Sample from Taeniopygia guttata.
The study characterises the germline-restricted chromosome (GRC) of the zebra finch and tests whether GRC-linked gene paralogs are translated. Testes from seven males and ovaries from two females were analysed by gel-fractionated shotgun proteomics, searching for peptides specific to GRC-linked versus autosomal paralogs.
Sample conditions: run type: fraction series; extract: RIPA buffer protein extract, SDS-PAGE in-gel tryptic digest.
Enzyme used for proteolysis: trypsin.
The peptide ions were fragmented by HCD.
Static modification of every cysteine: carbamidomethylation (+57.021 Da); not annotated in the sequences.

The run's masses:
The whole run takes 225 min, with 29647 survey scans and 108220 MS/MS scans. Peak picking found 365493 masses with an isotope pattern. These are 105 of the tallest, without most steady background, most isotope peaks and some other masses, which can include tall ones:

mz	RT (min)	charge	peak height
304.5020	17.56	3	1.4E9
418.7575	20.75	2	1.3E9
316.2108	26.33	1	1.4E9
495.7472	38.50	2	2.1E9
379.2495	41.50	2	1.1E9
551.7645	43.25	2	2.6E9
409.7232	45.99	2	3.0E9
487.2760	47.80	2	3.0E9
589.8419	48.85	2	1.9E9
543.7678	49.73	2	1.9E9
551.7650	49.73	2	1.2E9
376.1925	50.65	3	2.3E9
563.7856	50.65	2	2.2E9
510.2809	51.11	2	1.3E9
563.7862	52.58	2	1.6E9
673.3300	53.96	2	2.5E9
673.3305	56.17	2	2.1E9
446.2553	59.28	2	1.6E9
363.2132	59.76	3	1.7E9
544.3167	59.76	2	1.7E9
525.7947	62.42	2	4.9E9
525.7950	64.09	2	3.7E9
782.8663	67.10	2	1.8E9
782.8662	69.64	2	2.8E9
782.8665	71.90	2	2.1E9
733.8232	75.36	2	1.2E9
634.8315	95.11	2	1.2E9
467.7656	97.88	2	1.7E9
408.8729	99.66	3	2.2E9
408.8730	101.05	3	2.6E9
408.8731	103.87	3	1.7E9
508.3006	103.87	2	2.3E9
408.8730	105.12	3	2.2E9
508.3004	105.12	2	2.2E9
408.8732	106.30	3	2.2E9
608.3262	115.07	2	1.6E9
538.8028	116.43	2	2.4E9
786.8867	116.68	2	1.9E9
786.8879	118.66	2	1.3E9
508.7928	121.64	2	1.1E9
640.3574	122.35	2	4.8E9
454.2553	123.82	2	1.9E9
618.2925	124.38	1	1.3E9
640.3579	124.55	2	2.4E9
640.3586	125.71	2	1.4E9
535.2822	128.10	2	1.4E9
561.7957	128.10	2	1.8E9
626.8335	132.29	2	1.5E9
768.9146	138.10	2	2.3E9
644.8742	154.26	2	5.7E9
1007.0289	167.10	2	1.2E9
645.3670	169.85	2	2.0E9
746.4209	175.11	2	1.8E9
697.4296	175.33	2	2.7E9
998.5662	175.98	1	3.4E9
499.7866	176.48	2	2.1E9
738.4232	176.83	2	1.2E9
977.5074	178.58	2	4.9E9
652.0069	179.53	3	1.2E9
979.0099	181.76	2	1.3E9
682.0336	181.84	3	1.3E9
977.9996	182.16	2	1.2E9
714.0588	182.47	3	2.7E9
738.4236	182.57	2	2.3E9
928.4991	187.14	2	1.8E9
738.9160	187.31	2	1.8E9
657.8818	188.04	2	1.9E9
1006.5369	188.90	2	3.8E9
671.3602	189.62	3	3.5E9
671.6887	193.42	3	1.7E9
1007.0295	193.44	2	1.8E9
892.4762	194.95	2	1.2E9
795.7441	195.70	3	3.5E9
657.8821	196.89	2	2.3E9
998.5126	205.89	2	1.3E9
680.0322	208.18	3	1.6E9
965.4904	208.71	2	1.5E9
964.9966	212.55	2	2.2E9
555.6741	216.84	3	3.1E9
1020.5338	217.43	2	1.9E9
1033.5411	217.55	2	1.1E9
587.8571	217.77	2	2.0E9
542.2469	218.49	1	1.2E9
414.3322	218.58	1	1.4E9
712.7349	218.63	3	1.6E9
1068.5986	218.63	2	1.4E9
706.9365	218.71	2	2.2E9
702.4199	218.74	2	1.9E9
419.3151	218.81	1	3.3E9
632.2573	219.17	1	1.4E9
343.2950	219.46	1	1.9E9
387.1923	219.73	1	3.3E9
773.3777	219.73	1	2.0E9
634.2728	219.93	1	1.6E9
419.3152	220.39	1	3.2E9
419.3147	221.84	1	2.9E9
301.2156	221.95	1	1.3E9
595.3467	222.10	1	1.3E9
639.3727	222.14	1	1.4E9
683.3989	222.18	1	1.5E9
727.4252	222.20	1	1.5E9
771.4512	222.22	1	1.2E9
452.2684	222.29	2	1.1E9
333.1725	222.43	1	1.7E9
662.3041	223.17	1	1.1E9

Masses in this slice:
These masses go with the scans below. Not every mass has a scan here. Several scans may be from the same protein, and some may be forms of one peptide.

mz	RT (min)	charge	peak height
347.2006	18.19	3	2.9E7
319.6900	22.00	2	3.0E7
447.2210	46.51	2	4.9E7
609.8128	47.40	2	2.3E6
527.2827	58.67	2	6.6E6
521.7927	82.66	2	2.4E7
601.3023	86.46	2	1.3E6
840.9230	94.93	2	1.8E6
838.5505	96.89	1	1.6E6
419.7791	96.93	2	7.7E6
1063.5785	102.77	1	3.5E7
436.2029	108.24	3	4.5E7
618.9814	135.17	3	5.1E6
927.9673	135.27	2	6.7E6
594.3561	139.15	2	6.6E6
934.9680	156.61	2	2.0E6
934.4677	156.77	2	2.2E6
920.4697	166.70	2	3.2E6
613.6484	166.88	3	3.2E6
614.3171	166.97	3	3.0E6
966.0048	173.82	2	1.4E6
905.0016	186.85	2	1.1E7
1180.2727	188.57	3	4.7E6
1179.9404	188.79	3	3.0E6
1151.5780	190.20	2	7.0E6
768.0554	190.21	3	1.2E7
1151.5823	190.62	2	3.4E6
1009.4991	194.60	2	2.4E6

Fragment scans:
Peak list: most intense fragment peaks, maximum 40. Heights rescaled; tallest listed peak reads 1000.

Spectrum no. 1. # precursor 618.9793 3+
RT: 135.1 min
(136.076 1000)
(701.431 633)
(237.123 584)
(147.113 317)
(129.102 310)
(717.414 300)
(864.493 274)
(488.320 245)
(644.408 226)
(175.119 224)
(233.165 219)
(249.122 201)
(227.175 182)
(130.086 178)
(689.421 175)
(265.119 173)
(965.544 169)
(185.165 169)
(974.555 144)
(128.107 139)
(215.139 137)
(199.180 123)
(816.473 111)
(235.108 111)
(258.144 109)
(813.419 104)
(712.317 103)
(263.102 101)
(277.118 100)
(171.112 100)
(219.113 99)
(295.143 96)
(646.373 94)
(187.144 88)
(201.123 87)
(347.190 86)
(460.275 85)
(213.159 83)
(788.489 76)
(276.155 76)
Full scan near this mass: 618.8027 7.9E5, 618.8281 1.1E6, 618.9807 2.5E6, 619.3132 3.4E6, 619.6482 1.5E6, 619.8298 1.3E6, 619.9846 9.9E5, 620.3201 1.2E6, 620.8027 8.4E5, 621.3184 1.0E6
Fragment matches: 175.119 is y1; 488.320 is y4; 644.408 is y6; 701.431 is y7; 864.493 is y8; 965.544 is y9; 258.144 is int GVT; 136.076 is imm Y
Candidates:
1) GNEM[Oxidation]VETITYGGVTLVR [90%]
Protein: Fatty acid-binding protein, liver-like (LOC100226705, H0YSF2)

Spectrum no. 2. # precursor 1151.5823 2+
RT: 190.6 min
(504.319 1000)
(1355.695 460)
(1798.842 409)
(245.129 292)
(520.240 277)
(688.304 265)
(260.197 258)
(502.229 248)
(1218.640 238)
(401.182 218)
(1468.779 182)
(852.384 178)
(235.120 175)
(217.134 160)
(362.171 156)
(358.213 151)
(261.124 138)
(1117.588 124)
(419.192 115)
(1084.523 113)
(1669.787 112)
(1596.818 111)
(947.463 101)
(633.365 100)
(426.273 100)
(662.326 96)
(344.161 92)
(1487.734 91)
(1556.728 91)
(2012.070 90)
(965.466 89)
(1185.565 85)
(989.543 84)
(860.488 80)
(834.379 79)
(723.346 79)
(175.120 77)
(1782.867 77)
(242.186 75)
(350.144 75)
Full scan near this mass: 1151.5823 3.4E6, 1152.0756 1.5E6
Fragment matches: 260.197 is y2; 504.319 is y4; 633.365 is y5; 860.488 is y7; 1117.588 is y9; 1218.640 is y10; 1355.695 is y11; 1468.779 is y12; 261.124 is b2; 362.171 is b3; 419.192 is b4; 520.240 is b5; 834.379 is b7; 947.463 is b8; 1084.523 is b9; 1185.565 is b10; 1669.787 is b14; 1798.842 is b15; 242.186 is y2-18; 344.161 is b3-18; 401.182 is b4-18; 502.229 is b5-18; 688.304 is b6-18; 217.134 is int PF-28; 245.129 is int PF; 358.213 is int PFL
Candidates:
1) [Acetyl]-AFTGTWQIHTQENLEPFLK [99%]
Protein: Fatty acid-binding protein, liver-like (LOC100226705, H0YSF2)

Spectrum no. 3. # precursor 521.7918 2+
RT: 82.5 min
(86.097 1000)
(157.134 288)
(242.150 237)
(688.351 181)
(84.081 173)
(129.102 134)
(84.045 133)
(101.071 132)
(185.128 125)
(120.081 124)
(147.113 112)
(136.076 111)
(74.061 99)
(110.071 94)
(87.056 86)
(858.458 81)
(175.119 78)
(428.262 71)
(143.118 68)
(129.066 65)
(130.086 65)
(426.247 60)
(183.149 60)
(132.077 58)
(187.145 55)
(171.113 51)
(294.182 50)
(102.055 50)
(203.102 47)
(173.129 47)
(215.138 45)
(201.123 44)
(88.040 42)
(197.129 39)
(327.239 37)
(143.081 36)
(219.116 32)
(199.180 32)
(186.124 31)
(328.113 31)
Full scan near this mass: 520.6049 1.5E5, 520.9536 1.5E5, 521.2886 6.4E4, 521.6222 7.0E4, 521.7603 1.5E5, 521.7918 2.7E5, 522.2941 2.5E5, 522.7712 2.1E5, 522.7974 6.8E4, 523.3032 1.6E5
Fragment matches: 147.113 is y1; 688.351 is y6; 858.458 is y8; 185.128 is b2; 242.150 is b3; 129.102 is y1-18; 130.086 is y1-17; 157.134 is a2; 143.118 is int LG-28; 171.113 is int LG; 187.145 is int TI-28; 197.129 is int TI-18; 215.138 is int TI; 328.113 is int PDD; 74.061 is imm T; 84.081 is imm K-17; 86.097 is imm L/I; 88.040 is imm D
Candidates:
1) ALGLPDDTIK [65%]
Protein: Fatty acid-binding protein, liver-like (LOC100226705, H0YSF2), if the peptide is right

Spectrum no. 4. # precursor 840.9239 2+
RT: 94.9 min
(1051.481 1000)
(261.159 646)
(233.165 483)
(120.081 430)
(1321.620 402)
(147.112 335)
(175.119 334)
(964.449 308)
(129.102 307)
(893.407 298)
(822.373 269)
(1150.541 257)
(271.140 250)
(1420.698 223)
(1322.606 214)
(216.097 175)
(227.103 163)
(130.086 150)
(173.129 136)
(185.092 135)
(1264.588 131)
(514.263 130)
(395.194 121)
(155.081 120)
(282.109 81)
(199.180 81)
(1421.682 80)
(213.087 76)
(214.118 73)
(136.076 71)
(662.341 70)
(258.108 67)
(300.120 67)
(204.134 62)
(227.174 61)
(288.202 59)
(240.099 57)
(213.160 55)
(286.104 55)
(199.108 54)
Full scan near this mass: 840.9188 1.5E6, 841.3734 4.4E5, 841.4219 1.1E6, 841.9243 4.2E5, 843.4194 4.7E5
Fragment matches: 175.119 is y1; 288.202 is y2; 662.341 is y6; 822.373 is y7; 893.407 is y8; 964.449 is y9; 1051.481 is y10; 1150.541 is y11; 1321.620 is y13; 1420.698 is y14; 261.159 is b2; 1264.588 is b13; 514.263 is b5-17; 233.165 is a2; 214.118 is int NV; 271.140 is int VGN; 120.081 is imm F
Candidates:
1) IFVGNVSAACTSGELR [99%]
Protein: RNA-binding protein 14 (RBM14, A0A674H6Y4)

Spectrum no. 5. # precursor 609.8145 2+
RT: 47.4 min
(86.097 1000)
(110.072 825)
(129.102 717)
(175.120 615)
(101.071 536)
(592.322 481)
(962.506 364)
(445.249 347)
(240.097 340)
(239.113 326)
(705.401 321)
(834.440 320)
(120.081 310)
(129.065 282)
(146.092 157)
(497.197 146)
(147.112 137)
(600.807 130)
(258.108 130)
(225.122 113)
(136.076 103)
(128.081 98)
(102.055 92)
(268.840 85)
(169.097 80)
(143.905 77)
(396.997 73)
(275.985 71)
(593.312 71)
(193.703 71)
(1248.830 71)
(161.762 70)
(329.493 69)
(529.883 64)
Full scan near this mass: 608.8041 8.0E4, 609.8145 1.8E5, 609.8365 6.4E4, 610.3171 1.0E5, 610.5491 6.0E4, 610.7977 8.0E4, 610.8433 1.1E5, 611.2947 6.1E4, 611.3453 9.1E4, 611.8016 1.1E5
Fragment matches: 175.120 is y1; 445.249 is y4; 592.322 is y5; 705.401 is y6; 834.440 is y7; 962.506 is y8; 239.113 is b2-18; 240.097 is b2-17; 497.197 is b4-17; 101.071 is a1; 600.807 is p-18^2+; 258.108 is int QE; 86.097 is imm L/I; 102.055 is imm E; 120.081 is imm F
Candidates:
1) QQQELFAQAR [99%]
Protein: Protein Dr1 (DR1, H0Z693)

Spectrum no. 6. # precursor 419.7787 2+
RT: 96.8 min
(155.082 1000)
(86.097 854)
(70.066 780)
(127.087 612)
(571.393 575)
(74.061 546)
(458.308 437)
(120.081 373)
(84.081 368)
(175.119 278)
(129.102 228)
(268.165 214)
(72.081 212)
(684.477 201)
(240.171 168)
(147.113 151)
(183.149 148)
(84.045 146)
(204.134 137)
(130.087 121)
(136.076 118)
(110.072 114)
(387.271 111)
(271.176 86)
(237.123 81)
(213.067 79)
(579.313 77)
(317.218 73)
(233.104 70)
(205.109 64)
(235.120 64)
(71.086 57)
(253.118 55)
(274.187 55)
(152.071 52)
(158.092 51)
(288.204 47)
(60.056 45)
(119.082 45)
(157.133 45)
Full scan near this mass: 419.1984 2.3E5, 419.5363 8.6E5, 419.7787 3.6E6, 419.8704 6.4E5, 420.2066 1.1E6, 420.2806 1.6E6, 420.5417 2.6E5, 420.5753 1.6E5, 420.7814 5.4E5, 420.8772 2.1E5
Fragment matches: 175.119 is y1; 288.204 is y2; 387.271 is y3; 458.308 is y4; 571.393 is y5; 684.477 is y6; 155.082 is b2; 268.165 is b3; 158.092 is y1-17; 271.176 is y2-17; 127.087 is a2; 240.171 is a3; 70.066 is imm P; 72.081 is imm V; 86.097 is imm L/I
Candidates:
1) GPILAVLR [99%]
Protein: Methyltransferase-like 26 (METTL26, H0YYX2)

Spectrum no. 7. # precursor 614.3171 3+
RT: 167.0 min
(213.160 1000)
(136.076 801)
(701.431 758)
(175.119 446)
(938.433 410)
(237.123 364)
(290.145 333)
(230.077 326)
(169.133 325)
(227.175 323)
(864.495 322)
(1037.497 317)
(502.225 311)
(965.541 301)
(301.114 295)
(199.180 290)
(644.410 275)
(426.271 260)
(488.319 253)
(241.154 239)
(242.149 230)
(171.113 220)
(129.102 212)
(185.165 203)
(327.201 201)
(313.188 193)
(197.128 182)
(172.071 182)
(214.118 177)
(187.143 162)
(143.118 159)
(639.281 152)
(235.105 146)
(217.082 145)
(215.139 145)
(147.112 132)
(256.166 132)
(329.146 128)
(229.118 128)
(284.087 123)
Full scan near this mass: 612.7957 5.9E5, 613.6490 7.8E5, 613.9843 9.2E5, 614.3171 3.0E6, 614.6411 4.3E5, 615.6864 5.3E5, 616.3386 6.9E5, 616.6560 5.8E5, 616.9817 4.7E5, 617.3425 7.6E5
Fragment matches: 175.119 is y1; 488.319 is y4; 644.410 is y6; 701.431 is y7; 864.495 is y8; 965.541 is y9; 172.071 is b2; 301.114 is b3; 284.087 is b3-17; 214.118 is int GGV; 136.076 is imm Y
Candidates:
1) GNEMVETITYGGVTLVR picked at isotope +2 [99%]
Protein: Fatty acid-binding protein, liver-like (LOC100226705, H0YSF2)

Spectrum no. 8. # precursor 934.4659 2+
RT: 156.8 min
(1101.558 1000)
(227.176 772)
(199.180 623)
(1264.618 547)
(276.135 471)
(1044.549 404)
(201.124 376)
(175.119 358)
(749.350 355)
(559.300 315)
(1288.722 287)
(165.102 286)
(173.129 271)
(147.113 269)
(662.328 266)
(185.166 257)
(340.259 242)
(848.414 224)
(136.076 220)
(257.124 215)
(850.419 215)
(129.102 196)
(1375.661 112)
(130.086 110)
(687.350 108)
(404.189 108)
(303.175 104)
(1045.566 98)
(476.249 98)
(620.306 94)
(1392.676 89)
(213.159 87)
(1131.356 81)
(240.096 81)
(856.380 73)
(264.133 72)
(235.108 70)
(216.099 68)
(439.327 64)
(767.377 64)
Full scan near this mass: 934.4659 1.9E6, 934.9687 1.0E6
Fragment matches: 147.113 is y1; 620.306 is y5; 749.350 is y6; 848.414 is y7; 1044.549 is y9; 1101.558 is y10; 1264.618 is y11; 1392.676 is y12; 201.124 is b2; 476.249 is b4; 767.377 is b6; 129.102 is y1-18; 130.086 is y1-17; 1375.661 is y12-17; 173.129 is a2; 257.124 is int QQ; 276.135 is int FQ; 404.189 is int FQQ; 136.076 is imm Y
Candidates:
1) SLFQQYGPVVECDVVK [99%]
Protein: RNA-binding protein 14 (RBM14, A0A674H6Y4)

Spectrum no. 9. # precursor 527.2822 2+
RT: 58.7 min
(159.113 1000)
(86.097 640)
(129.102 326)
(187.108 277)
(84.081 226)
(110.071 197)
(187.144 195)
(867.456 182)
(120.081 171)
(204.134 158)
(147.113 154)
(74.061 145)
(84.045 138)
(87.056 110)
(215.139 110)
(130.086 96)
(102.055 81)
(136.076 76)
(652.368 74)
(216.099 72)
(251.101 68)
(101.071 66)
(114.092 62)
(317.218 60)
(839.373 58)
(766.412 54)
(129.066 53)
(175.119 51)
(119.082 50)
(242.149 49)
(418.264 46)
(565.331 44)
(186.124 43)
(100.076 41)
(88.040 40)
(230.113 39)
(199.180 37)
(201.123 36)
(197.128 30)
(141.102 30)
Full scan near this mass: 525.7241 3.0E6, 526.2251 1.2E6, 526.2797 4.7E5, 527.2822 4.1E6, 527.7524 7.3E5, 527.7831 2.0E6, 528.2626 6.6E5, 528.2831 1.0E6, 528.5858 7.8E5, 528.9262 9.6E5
Fragment matches: 147.113 is y1; 204.134 is y2; 317.218 is y3; 418.264 is y4; 565.331 is y5; 652.368 is y6; 766.412 is y7; 867.456 is y8; 187.108 is b2; 129.102 is y1-18; 130.086 is y1-17; 186.124 is y2-18; 159.113 is a2; 187.144 is int TL-28; 197.128 is int TL-18; 201.123 is int VT; 215.139 is int TL; 216.099 is int TN; 74.061 is imm T; 84.081 is imm K-17; 86.097 is imm L/I; 87.056 is imm N; 120.081 is imm F
Candidates:
1) SVTNSFTLGK [99%]
Protein: Fatty acid-binding protein, liver-like (LOC100226705, H0YSF2)

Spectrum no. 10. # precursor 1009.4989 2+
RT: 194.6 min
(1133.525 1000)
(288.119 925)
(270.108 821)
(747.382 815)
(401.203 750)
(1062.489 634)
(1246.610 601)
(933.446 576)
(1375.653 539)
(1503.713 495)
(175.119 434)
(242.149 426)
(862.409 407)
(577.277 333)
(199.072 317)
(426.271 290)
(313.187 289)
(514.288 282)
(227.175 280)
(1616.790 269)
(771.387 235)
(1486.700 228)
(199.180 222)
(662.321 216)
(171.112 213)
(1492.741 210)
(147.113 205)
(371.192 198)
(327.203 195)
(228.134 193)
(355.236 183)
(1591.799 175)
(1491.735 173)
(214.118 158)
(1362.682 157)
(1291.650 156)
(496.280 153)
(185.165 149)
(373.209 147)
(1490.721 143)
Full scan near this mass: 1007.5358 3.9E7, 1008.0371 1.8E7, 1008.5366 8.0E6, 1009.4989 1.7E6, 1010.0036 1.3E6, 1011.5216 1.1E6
Fragment matches: 175.119 is y1; 577.277 is y4; 747.382 is y6; 862.409 is y7; 933.446 is y8; 1062.489 is y9; 1133.525 is y10; 1246.610 is y11; 1375.653 is y12; 1503.713 is y13; 1616.790 is y14; 288.119 is b3; 401.203 is b4; 514.288 is b5; 771.387 is b7; 199.072 is b2-18; 270.108 is b3-18; 496.280 is b5-18; 373.209 is a4; 171.112 is int GL; 199.180 is int LL-28; 227.175 is int LL; 242.149 is int LQ; 355.236 is int LLQ; 371.192 is int LQE; 426.271 is int ALLQ
Candidates:
1) DTALLQELAEAN[Deamidated]GLCLER picked at isotope +1 [85%]
Protein: Methyltransferase-like 26 (METTL26, H0YYX2)

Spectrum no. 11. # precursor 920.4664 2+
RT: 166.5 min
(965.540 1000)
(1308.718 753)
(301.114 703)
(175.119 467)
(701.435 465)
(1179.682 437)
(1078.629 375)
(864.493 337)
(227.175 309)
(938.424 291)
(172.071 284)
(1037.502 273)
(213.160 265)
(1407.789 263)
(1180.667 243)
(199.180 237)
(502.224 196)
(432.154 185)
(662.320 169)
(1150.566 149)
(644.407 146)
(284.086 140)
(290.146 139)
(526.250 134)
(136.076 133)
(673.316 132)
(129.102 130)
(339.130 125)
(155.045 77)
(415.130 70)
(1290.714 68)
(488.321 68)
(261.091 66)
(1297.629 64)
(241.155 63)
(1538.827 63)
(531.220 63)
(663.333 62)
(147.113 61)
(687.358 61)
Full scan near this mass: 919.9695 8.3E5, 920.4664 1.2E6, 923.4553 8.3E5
Fragment matches: 175.119 is y1; 488.321 is y4; 644.407 is y6; 701.435 is y7; 864.493 is y8; 965.540 is y9; 1078.629 is y10; 1179.682 is y11; 1308.718 is y12; 1407.789 is y13; 1538.827 is y14; 172.071 is b2; 301.114 is b3; 432.154 is b4; 531.220 is b5; 1290.714 is y12-18; 155.045 is b2-17; 284.086 is b3-17; 415.130 is b4-17; 213.160 is int LV; 261.091 is int EM; 136.076 is imm Y
Candidates:
1) GNEMVETITYGGVTLVR picked at isotope +1 [99%]
Protein: Fatty acid-binding protein, liver-like (LOC100226705, H0YSF2)

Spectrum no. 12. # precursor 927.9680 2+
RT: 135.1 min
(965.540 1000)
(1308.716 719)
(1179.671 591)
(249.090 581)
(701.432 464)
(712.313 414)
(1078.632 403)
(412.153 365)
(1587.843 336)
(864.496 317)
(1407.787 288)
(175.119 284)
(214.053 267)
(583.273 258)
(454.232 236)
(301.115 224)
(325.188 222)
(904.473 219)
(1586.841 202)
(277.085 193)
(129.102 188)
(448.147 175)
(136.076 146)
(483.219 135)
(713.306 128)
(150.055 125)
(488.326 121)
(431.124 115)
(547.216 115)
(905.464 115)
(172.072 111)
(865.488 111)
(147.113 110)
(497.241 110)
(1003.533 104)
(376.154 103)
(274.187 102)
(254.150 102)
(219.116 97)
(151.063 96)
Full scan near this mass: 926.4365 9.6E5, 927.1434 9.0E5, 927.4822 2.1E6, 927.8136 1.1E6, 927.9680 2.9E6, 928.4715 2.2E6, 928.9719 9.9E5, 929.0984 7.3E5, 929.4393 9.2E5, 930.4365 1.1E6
The same neutral mass as scan 1, in a different charge state and at about the same time. Shared peaks include that scan's y1, y4, y7, y8 and y9.
Fragment matches: 175.119 is y1; 274.187 is y2; 488.326 is y4; 701.432 is y7; 864.496 is y8; 965.540 is y9; 1078.632 is y10; 1179.671 is y11; 1308.716 is y12; 1407.787 is y13; 172.072 is b2; 301.115 is b3; 448.147 is b4; 547.216 is b5; 431.124 is b4-17; 483.219 is b5-64; 713.306 is b7-64; 249.090 is int EM[Oxidation]-28; 277.085 is int EM[Oxidation]; 376.154 is int EM[Oxidation]V; 136.076 is imm Y
Candidates:
1) GNEM[Oxidation]VETITYGGVTLVR [99%]
Protein: Fatty acid-binding protein, liver-like (LOC100226705, H0YSF2)

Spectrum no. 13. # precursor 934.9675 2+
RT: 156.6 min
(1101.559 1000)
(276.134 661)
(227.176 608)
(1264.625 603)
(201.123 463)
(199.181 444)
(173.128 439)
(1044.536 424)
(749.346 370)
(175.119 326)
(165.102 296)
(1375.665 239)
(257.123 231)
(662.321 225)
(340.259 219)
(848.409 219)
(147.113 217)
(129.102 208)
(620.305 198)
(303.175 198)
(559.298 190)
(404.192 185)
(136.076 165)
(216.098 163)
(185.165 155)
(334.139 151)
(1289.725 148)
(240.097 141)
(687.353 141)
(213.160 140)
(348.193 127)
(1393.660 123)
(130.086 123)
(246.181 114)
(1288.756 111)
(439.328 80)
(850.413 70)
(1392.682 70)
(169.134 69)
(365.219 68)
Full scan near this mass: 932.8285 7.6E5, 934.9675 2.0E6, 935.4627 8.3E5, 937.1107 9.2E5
Fragment matches: 147.113 is y1; 246.181 is y2; 620.305 is y5; 749.346 is y6; 848.409 is y7; 1044.536 is y9; 1101.559 is y10; 1264.625 is y11; 1392.682 is y12; 201.123 is b2; 348.193 is b3; 129.102 is y1-18; 130.086 is y1-17; 1375.665 is y12-17; 173.128 is a2; 257.123 is int QQ; 276.134 is int FQ; 404.192 is int FQQ; 136.076 is imm Y
Candidates:
1) SLFQQYGPVVECDVVK picked at isotope +1 [98%]
Protein: RNA-binding protein 14 (RBM14, A0A674H6Y4)

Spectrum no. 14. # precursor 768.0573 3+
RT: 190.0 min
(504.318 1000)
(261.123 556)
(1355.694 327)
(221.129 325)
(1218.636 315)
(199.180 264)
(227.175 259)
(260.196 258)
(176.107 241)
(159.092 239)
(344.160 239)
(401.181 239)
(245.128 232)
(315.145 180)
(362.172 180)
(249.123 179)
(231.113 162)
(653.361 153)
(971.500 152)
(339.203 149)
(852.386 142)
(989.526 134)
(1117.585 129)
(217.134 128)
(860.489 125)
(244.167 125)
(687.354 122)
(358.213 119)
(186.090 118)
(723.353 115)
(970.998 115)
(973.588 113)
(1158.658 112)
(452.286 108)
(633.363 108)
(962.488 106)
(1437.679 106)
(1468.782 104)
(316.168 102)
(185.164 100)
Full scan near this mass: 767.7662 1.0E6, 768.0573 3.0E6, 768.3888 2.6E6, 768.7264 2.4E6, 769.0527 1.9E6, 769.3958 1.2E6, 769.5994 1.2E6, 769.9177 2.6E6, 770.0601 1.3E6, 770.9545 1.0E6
The same neutral mass as scan 2, at another charge. Shared peaks include scan 2's y2, y4, y5, y7, y9, y10, y11 and y12.
Fragment matches: 260.196 is y2; 504.318 is y4; 633.363 is y5; 860.489 is y7; 989.526 is y8; 1117.585 is y9; 1218.636 is y10; 1355.694 is y11; 1468.782 is y12; 970.998 is y16^2+; 261.123 is b2; 362.172 is b3; 962.488 is y16-17^2+; 344.160 is b3-18; 401.181 is b4-18; 217.134 is int PF-28; 221.129 is int FT-28; 231.113 is int FT-18; 245.128 is int PF; 249.123 is int FT; 315.145 is int WQ; 358.213 is int PFL; 159.092 is imm W; 971.500 is y16^2+ 13C
Candidates:
1) [Acetyl]-AFTGTWQIHTQENLEPFLK [99%]
Protein: Fatty acid-binding protein, liver-like (LOC100226705, H0YSF2)

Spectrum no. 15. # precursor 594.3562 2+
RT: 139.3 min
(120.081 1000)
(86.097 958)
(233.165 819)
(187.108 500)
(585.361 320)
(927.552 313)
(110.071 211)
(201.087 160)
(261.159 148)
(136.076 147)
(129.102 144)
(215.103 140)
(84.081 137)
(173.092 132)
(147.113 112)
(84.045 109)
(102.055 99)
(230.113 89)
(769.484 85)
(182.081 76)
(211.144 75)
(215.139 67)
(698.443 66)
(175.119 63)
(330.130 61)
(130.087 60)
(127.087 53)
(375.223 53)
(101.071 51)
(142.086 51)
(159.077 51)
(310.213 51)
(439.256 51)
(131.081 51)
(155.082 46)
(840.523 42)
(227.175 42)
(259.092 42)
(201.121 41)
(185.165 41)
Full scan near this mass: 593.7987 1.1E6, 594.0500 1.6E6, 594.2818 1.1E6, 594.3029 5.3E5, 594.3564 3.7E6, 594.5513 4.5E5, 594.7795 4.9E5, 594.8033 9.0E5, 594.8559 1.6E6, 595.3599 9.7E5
Fragment matches: 147.113 is y1; 375.223 is y3; 585.361 is y5; 698.443 is y6; 769.484 is y7; 840.523 is y8; 927.552 is y9; 261.159 is b2; 129.102 is y1-18; 130.087 is y1-17; 233.165 is a2; 131.081 is int SA-28; 159.077 is int SA; 201.121 is int IS; 211.144 is int LP; 230.113 is int SAA; 310.213 is int PLV; 439.256 is int PLVE; 84.045 is imm E-18; 84.081 is imm K-17; 86.097 is imm L/I; 102.055 is imm E; 120.081 is imm F
Candidates:
1) FISAALPLVEK [99%]
Protein: NIPSNAP domain-containing protein (LOC100230481, A0A674HTZ3)

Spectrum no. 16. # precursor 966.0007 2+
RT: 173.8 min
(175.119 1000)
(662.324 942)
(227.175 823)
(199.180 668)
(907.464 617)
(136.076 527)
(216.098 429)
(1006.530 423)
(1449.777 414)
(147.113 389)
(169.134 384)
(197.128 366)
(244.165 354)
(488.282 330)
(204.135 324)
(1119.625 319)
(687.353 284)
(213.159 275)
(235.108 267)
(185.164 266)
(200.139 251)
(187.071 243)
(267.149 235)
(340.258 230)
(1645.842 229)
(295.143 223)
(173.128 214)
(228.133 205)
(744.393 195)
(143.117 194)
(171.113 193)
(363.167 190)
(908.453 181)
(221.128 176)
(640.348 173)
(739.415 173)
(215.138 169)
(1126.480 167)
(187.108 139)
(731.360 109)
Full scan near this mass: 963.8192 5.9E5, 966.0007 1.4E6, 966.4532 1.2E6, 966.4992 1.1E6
Fragment matches: 175.119 is y1; 744.393 is y7; 907.464 is y8; 1006.530 is y9; 1119.625 is y10; 1449.777 is y13; 1645.842 is y15; 187.071 is b2; 640.348 is int PVGCLL; 136.076 is imm Y
Candidates:
1) GEVPVGCLLVYNGEVIGR [90%]
Protein: tRNA-specific adenosine deaminase 2 (ADAT2, H0ZL52)

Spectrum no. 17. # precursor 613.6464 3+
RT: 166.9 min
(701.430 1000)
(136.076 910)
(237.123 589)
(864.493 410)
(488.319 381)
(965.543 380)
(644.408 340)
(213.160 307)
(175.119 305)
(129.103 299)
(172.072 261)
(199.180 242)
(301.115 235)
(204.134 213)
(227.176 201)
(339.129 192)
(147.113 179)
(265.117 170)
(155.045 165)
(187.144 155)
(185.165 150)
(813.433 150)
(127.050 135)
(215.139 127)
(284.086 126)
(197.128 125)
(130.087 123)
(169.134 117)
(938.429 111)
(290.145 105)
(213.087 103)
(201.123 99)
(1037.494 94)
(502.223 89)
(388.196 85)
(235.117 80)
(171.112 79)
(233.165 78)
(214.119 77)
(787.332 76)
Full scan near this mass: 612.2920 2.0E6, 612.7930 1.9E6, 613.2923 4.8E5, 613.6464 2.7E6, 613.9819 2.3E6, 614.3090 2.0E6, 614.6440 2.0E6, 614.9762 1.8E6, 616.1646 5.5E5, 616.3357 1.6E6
Relative to scan 1, this peptide measures about 16.00 Da lighter. Shared peaks include that scan's y1, y4, y6, y7, y8 and y9.
Fragment matches: 175.119 is y1; 488.319 is y4; 644.408 is y6; 701.430 is y7; 864.493 is y8; 965.543 is y9; 172.072 is b2; 301.115 is b3; 155.045 is b2-17; 284.086 is b3-17; 185.165 is int LV-28; 187.144 is int TI-28; 197.128 is int TI-18; 201.123 is int VT; 213.160 is int LV; 214.119 is int GGV; 215.139 is int TI; 237.123 is int TY-28; 265.117 is int TY; 136.076 is imm Y
Candidates:
1) GNEMVETITYGGVTLVR [99%]
Protein: Fatty acid-binding protein, liver-like (LOC100226705, H0YSF2)

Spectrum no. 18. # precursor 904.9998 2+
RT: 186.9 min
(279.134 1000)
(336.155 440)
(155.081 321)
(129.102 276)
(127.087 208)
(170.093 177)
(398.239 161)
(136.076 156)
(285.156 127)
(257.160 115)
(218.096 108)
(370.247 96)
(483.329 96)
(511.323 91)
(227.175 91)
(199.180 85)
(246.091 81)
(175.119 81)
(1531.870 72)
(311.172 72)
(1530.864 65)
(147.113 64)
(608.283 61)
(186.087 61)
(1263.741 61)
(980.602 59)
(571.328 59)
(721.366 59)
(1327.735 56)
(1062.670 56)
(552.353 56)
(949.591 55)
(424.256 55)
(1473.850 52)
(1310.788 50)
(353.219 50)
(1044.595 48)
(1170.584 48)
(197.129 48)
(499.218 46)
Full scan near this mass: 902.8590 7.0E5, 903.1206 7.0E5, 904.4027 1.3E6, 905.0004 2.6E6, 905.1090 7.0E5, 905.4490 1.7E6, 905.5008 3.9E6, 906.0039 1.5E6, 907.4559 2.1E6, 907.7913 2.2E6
Fragment matches: 279.134 is y2; 336.155 is y3; 499.218 is y4; 1170.584 is y11; 186.087 is b3; 285.156 is b4; 398.239 is b5; 511.323 is b6; 949.591 is b11; 1062.670 is b12; 1310.788 is b14; 1473.850 is b15; 1530.864 is b16; 257.160 is a4; 370.247 is a5; 483.329 is a6; 127.087 is int PG-28; 155.081 is int PG; 199.180 is int LL-28; 227.175 is int LL; 311.172 is int PGGV; 424.256 is int PGGVL; 571.328 is int PGGVLF; 136.076 is imm Y; 1531.870 is b16 13C
Candidates:
1) GAGVLLKPGGVLFTYGPY [99%]
Protein: Methyltransferase-like 26 (METTL26, H0YYX2)

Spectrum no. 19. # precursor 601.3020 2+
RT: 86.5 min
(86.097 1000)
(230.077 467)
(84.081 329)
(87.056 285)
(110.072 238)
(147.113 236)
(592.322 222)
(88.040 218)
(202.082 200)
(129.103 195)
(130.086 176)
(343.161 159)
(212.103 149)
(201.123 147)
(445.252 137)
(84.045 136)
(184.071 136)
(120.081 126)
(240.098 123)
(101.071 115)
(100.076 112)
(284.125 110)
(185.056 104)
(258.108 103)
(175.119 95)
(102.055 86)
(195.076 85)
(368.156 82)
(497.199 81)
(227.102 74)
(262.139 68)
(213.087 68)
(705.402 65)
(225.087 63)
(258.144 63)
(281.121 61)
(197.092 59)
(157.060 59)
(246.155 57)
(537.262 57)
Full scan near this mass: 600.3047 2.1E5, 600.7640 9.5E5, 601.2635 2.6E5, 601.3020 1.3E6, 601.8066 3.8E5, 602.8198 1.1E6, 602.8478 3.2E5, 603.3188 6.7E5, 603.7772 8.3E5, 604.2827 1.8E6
Relative to scan 5, this peptide measures about 17.02 Da lighter. Recurring here: that scan's y1, y4, y5 and y6.
Fragment matches: 175.119 is y1; 246.155 is y2; 445.252 is y4; 592.322 is y5; 705.402 is y6; 240.098 is b2; 368.156 is b3; 497.199 is b4; 84.045 is a1; 212.103 is a2; 86.097 is imm L/I; 101.071 is imm Q; 102.055 is imm E; 120.081 is imm F
Candidates:
1) [Gln->pyro-Glu]-QQQELFAQAR [99%]
Protein: Protein Dr1 (DR1, H0Z693)

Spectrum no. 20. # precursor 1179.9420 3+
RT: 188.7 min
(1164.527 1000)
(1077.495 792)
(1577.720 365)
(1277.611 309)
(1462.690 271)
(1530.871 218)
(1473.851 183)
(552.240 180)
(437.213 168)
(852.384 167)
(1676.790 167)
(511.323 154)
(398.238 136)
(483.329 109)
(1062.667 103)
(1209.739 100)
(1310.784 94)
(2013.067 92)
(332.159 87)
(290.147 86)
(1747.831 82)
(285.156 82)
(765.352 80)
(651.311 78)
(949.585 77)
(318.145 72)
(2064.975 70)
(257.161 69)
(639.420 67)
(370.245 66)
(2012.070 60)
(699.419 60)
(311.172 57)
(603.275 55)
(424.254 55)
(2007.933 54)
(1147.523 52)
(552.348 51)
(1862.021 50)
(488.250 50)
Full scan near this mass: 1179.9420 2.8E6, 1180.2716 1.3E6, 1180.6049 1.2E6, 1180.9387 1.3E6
Compared with scan 18, this peptide measures about 1728.82 Da heavier. The peaks in common include scan 18's b4, b5, b6, b11, b12, b14, b15 and b16. Moved by the same mass: scan 18's y2 to 2007.933 (y18 here), y3 to 2064.975 (y19 here).
Fragment matches: 290.147 is y2; 437.213 is y3; 552.240 is y4; 651.311 is y5; 765.352 is y6; 852.384 is y7; 1077.495 is y9; 1164.527 is y10; 1277.611 is y11; 1462.690 is y13; 1577.720 is y14; 1676.790 is y15; 1747.831 is y16; 2007.933 is y18; 2064.975 is y19; 285.156 is b4; 398.238 is b5; 511.323 is b6; 639.420 is b7; 949.585 is b11; 1062.667 is b12; 1209.739 is b13; 1310.784 is b14; 1473.851 is b15; 1530.871 is b16; 1862.021 is b19; 257.161 is a4; 370.245 is a5; 483.329 is a6; 311.172 is int PGGV; 318.145 is int YGP; 332.159 is int PYA; 424.254 is int PGGVL; 603.275 is int PYAVDG
Candidates:
1) GAGVLLKPGGVLFTYGPYAVDGQISPQSNVDFDR [99%]
Protein: Methyltransferase-like 26 (METTL26, H0YYX2)

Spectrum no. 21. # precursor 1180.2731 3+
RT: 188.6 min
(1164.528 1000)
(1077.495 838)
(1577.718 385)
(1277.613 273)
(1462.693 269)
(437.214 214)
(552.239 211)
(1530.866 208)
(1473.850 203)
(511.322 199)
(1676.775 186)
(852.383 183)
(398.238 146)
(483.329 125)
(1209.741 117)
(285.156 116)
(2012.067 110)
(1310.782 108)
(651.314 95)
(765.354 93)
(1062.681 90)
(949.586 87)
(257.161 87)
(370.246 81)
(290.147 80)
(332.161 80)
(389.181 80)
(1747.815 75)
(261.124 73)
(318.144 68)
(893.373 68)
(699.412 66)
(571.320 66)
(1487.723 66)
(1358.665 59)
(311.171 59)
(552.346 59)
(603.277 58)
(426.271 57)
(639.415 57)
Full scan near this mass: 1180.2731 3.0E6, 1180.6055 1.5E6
Fragment matches: 290.147 is y2; 437.214 is y3; 552.239 is y4; 651.314 is y5; 765.354 is y6; 852.383 is y7; 1077.495 is y9; 1164.528 is y10; 1277.613 is y11; 1462.693 is y13; 1577.718 is y14; 1676.775 is y15; 1747.815 is y16; 285.156 is b4; 398.238 is b5; 511.322 is b6; 639.415 is b7; 949.586 is b11; 1062.681 is b12; 1209.741 is b13; 1310.782 is b14; 1473.850 is b15; 1530.866 is b16; 257.161 is a4; 370.246 is a5; 483.329 is a6; 261.124 is int PY; 311.171 is int PGGV; 318.144 is int YGP; 332.161 is int PYA; 389.181 is int GPYA; 571.320 is int PGGVLF; 603.277 is int PYAVDG
Candidates:
1) GAGVLLKPGGVLFTYGPYAVDGQISPQSNVDFDR picked at isotope +1 [99%]
Protein: Methyltransferase-like 26 (METTL26, H0YYX2)

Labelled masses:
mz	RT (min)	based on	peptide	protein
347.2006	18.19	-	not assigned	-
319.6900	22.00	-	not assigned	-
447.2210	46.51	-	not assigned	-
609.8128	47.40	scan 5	QQQELFAQAR	DR1
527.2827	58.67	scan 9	SVTNSFTLGK	Fatty acid-binding protein, liver-like (H0YSF2)
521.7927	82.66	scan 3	ALGLPDDTIK (uncertain)	Fatty acid-binding protein, liver-like (H0YSF2), if the peptide is right
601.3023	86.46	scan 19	[Gln->pyro-Glu]-QQQELFAQAR	DR1
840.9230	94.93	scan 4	IFVGNVSAACTSGELR	RBM14
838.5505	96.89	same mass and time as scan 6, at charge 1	GPILAVLR	METTL26
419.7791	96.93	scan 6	GPILAVLR	METTL26
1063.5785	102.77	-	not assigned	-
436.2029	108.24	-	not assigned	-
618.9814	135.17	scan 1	GNEM[Oxidation]VETITYGGVTLVR	Fatty acid-binding protein, liver-like (H0YSF2)
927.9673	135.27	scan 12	GNEM[Oxidation]VETITYGGVTLVR	Fatty acid-binding protein, liver-like (H0YSF2)
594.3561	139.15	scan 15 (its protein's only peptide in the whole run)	FISAALPLVEK	NIPSNAP domain-containing protein (A0A674HTZ3) (rests on one peptide)
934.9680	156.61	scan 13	SLFQQYGPVVECDVVK picked at isotope +1	RBM14
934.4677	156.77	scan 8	SLFQQYGPVVECDVVK	RBM14
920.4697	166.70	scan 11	GNEMVETITYGGVTLVR picked at isotope +1	Fatty acid-binding protein, liver-like (H0YSF2)
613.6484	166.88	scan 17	GNEMVETITYGGVTLVR	Fatty acid-binding protein, liver-like (H0YSF2)
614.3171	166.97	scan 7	GNEMVETITYGGVTLVR picked at isotope +2	Fatty acid-binding protein, liver-like (H0YSF2)
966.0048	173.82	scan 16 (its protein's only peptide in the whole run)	GEVPVGCLLVYNGEVIGR	ADAT2 (rests on one peptide)
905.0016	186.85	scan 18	GAGVLLKPGGVLFTYGPY	METTL26
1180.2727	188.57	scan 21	GAGVLLKPGGVLFTYGPYAVDGQISPQSNVDFDR picked at isotope +1	METTL26
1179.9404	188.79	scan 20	GAGVLLKPGGVLFTYGPYAVDGQISPQSNVDFDR	METTL26
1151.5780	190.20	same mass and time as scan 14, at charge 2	[Acetyl]-AFTGTWQIHTQENLEPFLK	Fatty acid-binding protein, liver-like (H0YSF2)
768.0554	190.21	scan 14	[Acetyl]-AFTGTWQIHTQENLEPFLK	Fatty acid-binding protein, liver-like (H0YSF2)
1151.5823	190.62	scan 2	[Acetyl]-AFTGTWQIHTQENLEPFLK	Fatty acid-binding protein, liver-like (H0YSF2)
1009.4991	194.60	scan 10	DTALLQELAEAN[Deamidated]GLCLER picked at isotope +1	METTL26

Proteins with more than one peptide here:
- Scans 1, 2, 7, 9, 11, 12, 14 and 17: 3 peptides of Fatty acid-binding protein, liver-like (LOC100226705, H0YSF2). These scans cover residues 2-20, 58-67 and 105-121 of its 126 residues. Scan 3 may belong here too.
- Scans 4, 8 and 13: 2 peptides of RNA-binding protein 14 (RBM14, A0A674H6Y4). These scans cover residues 84-115 of its 725 residues.
- Scans 6, 10, 18, 20 and 21: 4 peptides of Methyltransferase-like 26 (METTL26, H0YYX2). These scans cover residues 12-19, 121-154 and 167-184 of its 200 residues.